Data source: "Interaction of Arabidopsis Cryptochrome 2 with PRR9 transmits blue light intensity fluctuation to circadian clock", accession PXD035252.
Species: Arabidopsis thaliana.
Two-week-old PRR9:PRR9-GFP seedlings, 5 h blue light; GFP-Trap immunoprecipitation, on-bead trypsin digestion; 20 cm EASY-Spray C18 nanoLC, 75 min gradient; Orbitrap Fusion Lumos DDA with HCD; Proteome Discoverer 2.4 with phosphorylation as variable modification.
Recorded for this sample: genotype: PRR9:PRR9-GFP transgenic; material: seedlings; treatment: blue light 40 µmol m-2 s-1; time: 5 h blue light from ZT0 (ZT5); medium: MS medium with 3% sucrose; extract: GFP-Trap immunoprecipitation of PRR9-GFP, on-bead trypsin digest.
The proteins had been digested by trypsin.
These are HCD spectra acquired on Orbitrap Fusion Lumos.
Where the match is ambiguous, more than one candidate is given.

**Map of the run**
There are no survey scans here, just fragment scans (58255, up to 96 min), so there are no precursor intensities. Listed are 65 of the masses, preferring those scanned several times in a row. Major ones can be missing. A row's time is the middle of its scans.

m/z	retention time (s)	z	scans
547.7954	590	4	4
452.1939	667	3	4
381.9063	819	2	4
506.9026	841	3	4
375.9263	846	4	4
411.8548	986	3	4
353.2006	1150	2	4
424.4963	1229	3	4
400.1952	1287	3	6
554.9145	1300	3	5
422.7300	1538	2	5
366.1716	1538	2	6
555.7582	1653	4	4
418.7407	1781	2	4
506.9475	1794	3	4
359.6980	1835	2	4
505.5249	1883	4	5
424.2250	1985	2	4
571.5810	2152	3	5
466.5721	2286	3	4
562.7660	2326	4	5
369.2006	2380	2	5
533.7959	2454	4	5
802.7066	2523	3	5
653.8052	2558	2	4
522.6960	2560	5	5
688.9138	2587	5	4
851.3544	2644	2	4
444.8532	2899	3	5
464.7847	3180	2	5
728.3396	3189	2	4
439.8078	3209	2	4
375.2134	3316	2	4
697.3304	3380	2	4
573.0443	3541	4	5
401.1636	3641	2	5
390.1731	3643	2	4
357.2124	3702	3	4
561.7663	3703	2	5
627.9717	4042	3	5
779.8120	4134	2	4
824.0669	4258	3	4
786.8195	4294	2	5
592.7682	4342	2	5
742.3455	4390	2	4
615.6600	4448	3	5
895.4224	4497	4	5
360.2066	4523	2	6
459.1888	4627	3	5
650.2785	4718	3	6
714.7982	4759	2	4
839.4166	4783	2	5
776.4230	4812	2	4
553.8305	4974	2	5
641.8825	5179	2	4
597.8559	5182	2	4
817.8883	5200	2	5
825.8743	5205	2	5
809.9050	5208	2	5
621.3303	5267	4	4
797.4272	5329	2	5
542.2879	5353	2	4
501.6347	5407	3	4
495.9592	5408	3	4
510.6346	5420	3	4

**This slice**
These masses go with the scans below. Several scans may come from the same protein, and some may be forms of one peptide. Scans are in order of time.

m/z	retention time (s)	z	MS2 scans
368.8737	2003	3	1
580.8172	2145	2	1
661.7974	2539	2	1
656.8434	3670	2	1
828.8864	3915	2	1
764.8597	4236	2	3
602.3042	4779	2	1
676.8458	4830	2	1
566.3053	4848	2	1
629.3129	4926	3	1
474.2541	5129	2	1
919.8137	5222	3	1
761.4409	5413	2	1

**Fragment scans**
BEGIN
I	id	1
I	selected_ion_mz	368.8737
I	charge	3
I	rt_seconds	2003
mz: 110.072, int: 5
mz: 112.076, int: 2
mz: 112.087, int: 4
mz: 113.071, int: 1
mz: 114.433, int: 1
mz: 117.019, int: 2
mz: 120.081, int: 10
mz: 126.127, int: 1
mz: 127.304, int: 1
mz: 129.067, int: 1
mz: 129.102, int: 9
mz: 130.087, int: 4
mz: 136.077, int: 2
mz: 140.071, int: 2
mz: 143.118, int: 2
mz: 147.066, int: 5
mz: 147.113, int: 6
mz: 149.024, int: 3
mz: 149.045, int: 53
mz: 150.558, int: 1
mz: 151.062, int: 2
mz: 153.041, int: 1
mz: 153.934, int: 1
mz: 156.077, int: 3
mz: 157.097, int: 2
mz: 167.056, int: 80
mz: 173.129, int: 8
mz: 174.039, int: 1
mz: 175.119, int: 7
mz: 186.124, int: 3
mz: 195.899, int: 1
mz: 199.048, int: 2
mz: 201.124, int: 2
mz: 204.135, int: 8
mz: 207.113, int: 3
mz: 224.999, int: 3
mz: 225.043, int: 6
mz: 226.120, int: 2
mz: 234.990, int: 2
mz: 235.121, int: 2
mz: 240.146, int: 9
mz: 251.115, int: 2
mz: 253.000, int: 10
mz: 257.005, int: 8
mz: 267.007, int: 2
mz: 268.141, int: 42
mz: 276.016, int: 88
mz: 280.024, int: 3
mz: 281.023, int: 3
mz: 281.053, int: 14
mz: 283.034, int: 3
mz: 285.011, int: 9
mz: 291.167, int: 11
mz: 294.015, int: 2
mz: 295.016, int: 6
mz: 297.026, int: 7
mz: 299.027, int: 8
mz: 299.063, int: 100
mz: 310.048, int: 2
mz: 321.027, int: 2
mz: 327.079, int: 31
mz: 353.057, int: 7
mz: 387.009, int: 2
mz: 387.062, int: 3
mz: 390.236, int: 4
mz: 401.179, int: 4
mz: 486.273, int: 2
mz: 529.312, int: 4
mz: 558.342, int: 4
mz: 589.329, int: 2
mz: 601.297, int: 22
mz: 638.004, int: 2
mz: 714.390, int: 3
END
Assignment: SIREDIVSGK as its M+1 isotope
Assignment confidence: 90%
From: Peptidyl-prolyl cis-trans isomerase Pin1 (PIN1, Q9SL42)
Explained peaks: y1+ = 147.113, y2+ = 204.135, y3+ = 291.167, y4+ = 390.236, b2+ = 201.124, b4+ = 486.273, b5+ = 601.297, y1-H2O+ = 129.102, y1-NH3+ = 130.087, y2-H2O+ = 186.124, a2+ = 173.129, imm. R-NH3 = 112.087

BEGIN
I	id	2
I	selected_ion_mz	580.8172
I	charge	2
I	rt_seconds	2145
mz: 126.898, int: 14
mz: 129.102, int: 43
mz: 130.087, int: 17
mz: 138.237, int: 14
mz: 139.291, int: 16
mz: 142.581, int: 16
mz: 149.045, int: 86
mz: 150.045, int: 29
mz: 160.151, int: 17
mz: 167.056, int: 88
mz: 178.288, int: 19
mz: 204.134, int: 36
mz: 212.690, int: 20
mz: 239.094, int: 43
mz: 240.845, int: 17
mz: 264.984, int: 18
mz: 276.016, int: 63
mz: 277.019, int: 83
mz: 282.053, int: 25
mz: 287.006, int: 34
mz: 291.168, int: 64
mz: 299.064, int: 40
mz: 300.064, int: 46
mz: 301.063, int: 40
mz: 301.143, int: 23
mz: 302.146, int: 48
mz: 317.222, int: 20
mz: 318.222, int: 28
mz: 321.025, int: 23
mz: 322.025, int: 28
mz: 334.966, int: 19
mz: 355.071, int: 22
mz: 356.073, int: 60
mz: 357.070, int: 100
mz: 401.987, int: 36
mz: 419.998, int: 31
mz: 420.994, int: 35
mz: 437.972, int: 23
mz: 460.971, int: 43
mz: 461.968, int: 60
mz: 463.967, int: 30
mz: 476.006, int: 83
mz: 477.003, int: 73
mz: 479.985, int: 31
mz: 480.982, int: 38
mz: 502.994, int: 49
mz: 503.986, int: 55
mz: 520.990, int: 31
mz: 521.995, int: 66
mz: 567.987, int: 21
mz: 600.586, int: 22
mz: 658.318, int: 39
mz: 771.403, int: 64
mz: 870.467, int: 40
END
Assignment: [Carbamidomethyl]-SIREDIVSGK
Assignment confidence: 30%
From: Peptidyl-prolyl cis-trans isomerase Pin1 (PIN1, Q9SL42), if the peptide is right
Explained peaks: y2+ = 204.134, y3+ = 291.168, b5+ = 658.318, b6+ = 771.403, b7+ = 870.467, y1-H2O+ = 129.102, y1-NH3+ = 130.087

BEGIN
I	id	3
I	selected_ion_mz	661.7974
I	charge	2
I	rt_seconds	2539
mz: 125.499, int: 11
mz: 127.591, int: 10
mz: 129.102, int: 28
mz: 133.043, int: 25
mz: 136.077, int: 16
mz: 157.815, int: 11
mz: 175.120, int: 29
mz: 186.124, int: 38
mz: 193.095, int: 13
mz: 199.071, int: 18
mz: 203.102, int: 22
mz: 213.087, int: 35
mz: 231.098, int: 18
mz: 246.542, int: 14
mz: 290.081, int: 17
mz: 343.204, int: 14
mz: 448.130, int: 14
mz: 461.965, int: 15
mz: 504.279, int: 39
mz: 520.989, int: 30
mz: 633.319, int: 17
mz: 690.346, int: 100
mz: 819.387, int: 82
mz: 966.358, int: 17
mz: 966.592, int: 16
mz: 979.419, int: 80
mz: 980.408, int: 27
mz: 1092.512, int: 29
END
Assignment: ETLC[Carbamidomethyl]EGESLER
Assignment confidence: 99%
From: hypothetical protein (AT9943_LOCUS9299, A0A7G2EFV0)
Explained peaks: y1+ = 175.120, y4+ = 504.279, y5+ = 633.319, y6+ = 690.346, y7+ = 819.387, y8+ = 979.419, y9+ = 1092.512, b2+ = 231.098, b2-H2O+ = 213.087, a2+ = 203.102, C[Carbamidomethyl]E internal = 290.081, imm. C(cam) = 133.043

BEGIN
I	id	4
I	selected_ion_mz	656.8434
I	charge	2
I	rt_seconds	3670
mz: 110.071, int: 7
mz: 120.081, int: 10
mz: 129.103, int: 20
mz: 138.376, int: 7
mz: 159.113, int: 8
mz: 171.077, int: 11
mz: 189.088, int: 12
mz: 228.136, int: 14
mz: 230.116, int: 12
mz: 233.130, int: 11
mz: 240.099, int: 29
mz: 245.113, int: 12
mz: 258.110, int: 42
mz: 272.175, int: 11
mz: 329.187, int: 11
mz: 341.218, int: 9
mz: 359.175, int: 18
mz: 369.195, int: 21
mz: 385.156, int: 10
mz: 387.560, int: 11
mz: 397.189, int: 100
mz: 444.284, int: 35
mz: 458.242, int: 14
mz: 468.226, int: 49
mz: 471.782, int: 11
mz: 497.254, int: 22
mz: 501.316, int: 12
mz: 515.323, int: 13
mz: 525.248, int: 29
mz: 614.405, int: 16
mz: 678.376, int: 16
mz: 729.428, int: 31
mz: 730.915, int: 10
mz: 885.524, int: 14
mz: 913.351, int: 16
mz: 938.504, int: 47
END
Assignment: STSVPYYAPSIK
Assignment confidence: 90%
From: hypothetical protein (At4g36500, A0A654FW52)
Explained peaks: y4+ = 444.284, y5+ = 515.323, y8+ = 938.504, b2+ = 189.088, y1-H2O+ = 129.103, b2-H2O+ = 171.077, b3-H2O+ = 258.110
Another precursor seems to contribute: DTSHIDEDLGGVDITKPR/3 at m/z 656.66, with y2+ = 272.175, y4+ = 501.316, y5+ = 614.405, y6+ = 729.428, y8+ = 885.524

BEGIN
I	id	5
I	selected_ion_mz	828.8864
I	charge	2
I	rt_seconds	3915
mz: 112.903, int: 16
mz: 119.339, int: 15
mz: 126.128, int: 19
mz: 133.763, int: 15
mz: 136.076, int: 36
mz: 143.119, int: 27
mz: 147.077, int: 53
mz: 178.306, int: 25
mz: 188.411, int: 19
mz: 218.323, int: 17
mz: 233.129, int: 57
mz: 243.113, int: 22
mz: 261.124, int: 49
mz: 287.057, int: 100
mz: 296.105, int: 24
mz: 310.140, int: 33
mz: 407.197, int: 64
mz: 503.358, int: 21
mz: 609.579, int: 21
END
Assignment: not identified

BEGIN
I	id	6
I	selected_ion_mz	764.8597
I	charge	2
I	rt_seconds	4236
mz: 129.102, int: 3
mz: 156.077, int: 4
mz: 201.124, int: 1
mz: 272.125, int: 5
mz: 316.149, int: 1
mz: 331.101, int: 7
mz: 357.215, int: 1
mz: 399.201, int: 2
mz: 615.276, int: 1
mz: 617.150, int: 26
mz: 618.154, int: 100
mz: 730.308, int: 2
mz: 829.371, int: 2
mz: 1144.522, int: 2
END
Assignment: VGDISDIVDTDSGVH
Assignment confidence: 90%
From: Peptidyl-prolyl cis-trans isomerase Pin1 (PIN1, Q9SL42)
Explained peaks: y1+ = 156.077, y4+ = 399.201, y6+ = 615.276, y7+ = 730.308, y8+ = 829.371, y11+ = 1144.522, b3+ = 272.125, a2+ = 129.102

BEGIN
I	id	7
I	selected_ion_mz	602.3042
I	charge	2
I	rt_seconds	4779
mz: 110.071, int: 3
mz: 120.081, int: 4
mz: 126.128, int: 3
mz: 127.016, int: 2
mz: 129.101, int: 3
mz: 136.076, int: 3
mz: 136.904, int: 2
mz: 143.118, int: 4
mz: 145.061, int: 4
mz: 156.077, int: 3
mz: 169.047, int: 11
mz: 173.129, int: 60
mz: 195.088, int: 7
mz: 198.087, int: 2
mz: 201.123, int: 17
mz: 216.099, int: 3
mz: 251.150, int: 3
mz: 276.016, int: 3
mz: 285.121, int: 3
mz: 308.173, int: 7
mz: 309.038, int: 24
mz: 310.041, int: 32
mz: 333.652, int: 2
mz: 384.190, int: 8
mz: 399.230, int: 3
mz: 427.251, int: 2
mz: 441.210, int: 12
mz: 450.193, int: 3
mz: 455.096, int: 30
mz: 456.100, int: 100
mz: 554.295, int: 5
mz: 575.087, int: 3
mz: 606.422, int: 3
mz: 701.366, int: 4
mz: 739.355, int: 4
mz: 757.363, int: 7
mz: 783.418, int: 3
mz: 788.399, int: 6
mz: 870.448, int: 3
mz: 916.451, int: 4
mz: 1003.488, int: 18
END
Assignment: SISGASFIGHLD
Assignment confidence: 99%
From: Leucine-rich repeat-containing N-terminal plant-type domain-containing protein (AN1_LOCUS13511, A0A654F948)
Explained peaks: y3+ = 384.190, y4+ = 441.210, y5+ = 554.295, y6+ = 701.366, y7+ = 788.399, y9+ = 916.451, y10+ = 1003.488, b2+ = 201.123, a2+ = 173.129, SGA-H2O internal = 198.087, SGA internal = 216.099, IGH internal = 308.173, imm. H = 110.071, imm. F = 120.081

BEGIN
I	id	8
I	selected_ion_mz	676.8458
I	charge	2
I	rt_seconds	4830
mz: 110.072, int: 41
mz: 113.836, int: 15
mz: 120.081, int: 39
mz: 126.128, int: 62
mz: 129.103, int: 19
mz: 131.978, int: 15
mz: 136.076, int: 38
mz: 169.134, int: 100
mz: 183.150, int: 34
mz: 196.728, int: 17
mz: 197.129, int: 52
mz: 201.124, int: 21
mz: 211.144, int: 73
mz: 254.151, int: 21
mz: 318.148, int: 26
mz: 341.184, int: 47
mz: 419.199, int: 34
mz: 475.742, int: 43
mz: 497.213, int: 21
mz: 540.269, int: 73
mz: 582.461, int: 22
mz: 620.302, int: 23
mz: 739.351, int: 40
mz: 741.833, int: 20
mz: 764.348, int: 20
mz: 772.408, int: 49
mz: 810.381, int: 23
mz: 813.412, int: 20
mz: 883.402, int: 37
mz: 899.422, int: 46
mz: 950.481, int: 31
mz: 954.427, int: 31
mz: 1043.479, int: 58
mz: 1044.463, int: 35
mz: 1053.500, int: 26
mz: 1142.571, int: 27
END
Assignment: IPVGSPFDHLEAA
Assignment confidence: 99%
From: Leucine-rich repeat-containing N-terminal plant-type domain-containing protein (AN1_LOCUS13511, A0A654F948)
Explained peaks: y5+ = 540.269, y8+ = 899.422, y10+ = 1043.479, y12++ = 620.302, b2+ = 211.144, b8+ = 813.412, b9+ = 950.481, b9++ = 475.742, a2+ = 183.150, PVG internal = 254.151, PVGS internal = 341.184, PFDH internal = 497.213, imm. H = 110.072, imm. F = 120.081

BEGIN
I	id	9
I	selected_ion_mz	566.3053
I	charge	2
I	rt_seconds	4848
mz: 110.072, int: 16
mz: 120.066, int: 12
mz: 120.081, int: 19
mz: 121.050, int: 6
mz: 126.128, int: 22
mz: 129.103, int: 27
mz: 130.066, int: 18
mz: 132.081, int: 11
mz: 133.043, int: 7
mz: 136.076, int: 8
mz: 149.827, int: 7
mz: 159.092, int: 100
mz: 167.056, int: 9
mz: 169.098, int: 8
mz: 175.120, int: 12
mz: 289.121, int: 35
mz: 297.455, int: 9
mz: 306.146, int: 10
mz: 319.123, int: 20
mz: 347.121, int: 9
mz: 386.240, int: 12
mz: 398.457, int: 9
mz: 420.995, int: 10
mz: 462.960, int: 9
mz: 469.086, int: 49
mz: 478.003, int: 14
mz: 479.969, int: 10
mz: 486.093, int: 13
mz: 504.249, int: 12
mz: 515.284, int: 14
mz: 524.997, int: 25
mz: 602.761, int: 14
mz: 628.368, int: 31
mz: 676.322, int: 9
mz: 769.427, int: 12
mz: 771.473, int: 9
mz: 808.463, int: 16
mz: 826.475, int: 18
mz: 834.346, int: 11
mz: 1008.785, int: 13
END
Assignment: SGKIELPTWT
Assignment confidence: 99%
From: Small ribosomal subunit protein eS19z (RPS19A, Q9SGA6)
Explained peaks: y1+ = 120.066, y2+ = 306.146, y4+ = 504.249, b4+ = 386.240, b5+ = 515.284, b6+ = 628.368, b8+ = 826.475, b8-H2O+ = 808.463, imm. W = 159.092

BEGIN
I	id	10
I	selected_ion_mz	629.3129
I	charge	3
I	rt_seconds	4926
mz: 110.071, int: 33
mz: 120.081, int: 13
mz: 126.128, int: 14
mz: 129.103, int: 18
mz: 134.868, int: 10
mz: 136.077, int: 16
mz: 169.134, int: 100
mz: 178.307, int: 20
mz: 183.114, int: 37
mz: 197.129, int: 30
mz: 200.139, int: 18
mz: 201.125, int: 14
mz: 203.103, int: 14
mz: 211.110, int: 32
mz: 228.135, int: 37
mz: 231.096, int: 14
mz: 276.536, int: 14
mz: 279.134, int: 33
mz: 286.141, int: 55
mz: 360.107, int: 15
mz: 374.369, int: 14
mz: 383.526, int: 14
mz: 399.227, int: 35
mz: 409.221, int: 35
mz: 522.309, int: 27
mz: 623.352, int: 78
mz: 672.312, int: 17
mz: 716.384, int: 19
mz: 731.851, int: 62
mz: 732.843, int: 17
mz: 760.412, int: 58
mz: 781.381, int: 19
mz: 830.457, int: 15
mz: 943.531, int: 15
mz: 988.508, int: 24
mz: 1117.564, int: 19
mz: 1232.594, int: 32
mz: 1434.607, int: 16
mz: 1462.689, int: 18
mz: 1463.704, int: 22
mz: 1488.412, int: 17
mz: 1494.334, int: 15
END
Assignment: LNPVTEDEDLHTIFSR
Assignment confidence: 99%
From: Peptidyl-prolyl cis-trans isomerase CYP59 (CYP59, Q6Q151)
Explained peaks: y3+ = 409.221, y4+ = 522.309, y5+ = 623.352, y6+ = 760.412, y9+ = 1117.564, y10+ = 1232.594, y12+ = 1462.689, y12++ = 731.851, y13++ = 781.381, b2+ = 228.135, y11-H2O++ = 672.312, b2-NH3+ = 211.110, a2+ = 200.139, PV-CO internal = 169.134, VT-H2O internal = 183.114, PV internal = 197.129, VT internal = 201.125, TE-CO internal = 203.103, TE internal = 231.096, DED internal = 360.107, imm. H = 110.071, imm. F = 120.081, y12+ M+1 = 1463.704

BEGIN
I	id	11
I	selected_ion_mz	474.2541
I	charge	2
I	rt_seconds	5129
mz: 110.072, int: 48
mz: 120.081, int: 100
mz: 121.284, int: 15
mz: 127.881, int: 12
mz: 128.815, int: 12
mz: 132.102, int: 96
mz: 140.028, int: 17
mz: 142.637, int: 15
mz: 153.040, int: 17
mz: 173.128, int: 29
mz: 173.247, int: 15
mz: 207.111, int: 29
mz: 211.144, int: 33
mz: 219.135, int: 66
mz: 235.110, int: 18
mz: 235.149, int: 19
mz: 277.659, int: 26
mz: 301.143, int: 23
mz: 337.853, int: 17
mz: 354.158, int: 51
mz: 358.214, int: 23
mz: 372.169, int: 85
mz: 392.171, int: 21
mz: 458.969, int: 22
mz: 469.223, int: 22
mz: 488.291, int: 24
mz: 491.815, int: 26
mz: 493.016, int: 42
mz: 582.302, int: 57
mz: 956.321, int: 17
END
Assignment: FSHPIFSL
Assignment confidence: 50%
Competing matches: FSHPLFSI (prob. 50%)
I/L variants: identical fragment masses.
From: hypothetical protein (At4g36500, A0A654FW52)
Explained peaks (top candidate): y1+ = 132.102, y2+ = 219.135, b2+ = 235.110, b3+ = 372.169, b4+ = 469.223, b5+ = 582.302, b3-H2O+ = 354.158, a2+ = 207.111, PI internal = 211.144, PIF internal = 358.214, imm. H = 110.072, imm. F = 120.081

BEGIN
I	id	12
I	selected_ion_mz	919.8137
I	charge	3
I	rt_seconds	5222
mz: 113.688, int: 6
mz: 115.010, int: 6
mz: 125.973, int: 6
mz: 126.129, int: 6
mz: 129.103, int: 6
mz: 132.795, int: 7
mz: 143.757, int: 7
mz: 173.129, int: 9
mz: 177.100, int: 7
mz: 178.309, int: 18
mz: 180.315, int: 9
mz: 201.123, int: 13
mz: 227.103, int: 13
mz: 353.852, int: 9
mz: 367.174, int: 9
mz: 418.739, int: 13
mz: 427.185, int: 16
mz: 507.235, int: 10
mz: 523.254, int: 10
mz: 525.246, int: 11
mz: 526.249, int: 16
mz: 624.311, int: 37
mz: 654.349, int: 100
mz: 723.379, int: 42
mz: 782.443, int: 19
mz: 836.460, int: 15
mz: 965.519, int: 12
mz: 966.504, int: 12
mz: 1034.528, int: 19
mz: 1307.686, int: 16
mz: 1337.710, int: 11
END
Assignment: AAHSSAVVLESIGDIPEAEVKPPDNVL
Assignment confidence: 90%
From: Peptidyl-prolyl cis-trans isomerase CYP59 (CYP59, Q6Q151)
Explained peaks: y6+ = 654.349, y7+ = 782.443, y12+ = 1307.686, b4+ = 367.174, b6+ = 525.246, b7+ = 624.311, b8+ = 723.379, b9+ = 836.460, b9++ = 418.739, b10+ = 965.519, b6-H2O+ = 507.235, b11-H2O+ = 1034.528, SI-CO internal = 173.129, SI internal = 201.123, PE internal = 227.103, PEAE internal = 427.185, PPDNV internal = 523.254, PEAEV internal = 526.249

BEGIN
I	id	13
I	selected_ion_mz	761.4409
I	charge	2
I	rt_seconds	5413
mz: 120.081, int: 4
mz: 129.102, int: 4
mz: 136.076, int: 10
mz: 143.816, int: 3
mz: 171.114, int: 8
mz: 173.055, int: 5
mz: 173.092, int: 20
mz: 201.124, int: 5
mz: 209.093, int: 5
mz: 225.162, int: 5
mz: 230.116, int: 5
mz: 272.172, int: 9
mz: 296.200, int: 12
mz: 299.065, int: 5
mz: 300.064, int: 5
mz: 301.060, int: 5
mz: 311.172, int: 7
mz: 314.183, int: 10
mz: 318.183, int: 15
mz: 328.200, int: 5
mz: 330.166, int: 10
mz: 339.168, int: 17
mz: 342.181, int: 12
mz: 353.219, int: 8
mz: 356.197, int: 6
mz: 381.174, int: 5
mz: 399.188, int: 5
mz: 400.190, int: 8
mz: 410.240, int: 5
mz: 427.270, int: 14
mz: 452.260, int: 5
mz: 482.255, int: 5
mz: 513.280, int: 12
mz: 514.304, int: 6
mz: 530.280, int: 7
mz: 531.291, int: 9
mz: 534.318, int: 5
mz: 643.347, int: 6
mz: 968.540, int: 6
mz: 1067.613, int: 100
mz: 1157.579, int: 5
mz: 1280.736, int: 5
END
Assignment: LGAGGVPTILEELPR
Assignment confidence: 90%
From: hypothetical protein (At4g36500, A0A654FW52)
Explained peaks: y2+ = 272.172, y4+ = 514.304, y5+ = 643.347, y9+ = 1067.613, y9++ = 534.318, y12+ = 1280.736, b2+ = 171.114, b5+ = 356.197, a5+ = 328.200, GGVP internal = 311.172

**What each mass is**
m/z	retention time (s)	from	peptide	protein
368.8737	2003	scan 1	SIREDIVSGK as its M+1 isotope	PIN1
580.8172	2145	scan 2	[Carbamidomethyl]-SIREDIVSGK (only a guess)	PIN1, if the peptide is right
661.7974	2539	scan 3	ETLC[Carbamidomethyl]EGESLER	hypothetical protein (A0A7G2EFV0)
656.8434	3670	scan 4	STSVPYYAPSIK	hypothetical protein (A0A654FW52)
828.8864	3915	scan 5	unlabelled	-
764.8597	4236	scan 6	VGDISDIVDTDSGVH	PIN1
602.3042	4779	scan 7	SISGASFIGHLD	Leucine-rich repeat-containing N-terminal plant-type domain-containing protein (A0A654F948)
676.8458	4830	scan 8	IPVGSPFDHLEAA	Leucine-rich repeat-containing N-terminal plant-type domain-containing protein (A0A654F948)
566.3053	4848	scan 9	SGKIELPTWT	RPS19A
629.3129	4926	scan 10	LNPVTEDEDLHTIFSR	CYP59
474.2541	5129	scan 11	FSHPIFSL (I or L uncertain)	hypothetical protein (A0A654FW52)
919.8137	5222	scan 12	AAHSSAVVLESIGDIPEAEVKPPDNVL	CYP59
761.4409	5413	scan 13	LGAGGVPTILEELPR	hypothetical protein (A0A654FW52)

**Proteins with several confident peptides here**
- Scans 1 and 6: 2 peptides of Peptidyl-prolyl cis-trans isomerase Pin1 (PIN1, Q9SL42). These scans cover residues 47-56 and 99-113 of its 119 residues. Scan 2 may belong here too.
- Scans 4, 11 and 13: 3 peptides of hypothetical protein (At4g36500, A0A654FW52). These scans cover residues 37-63 and 75-82 of its 122 residues.
- Scans 7 and 8: 2 peptides of Leucine-rich repeat-containing N-terminal plant-type domain-containing protein (AN1_LOCUS13511, A0A654F948). These scans cover residues 313-324 and 334-346 of its 365 residues.
- Scans 10 and 12: 2 peptides of Peptidyl-prolyl cis-trans isomerase CYP59 (CYP59, Q6Q151). These scans cover residues 219-245 and 250-265 of its 506 residues.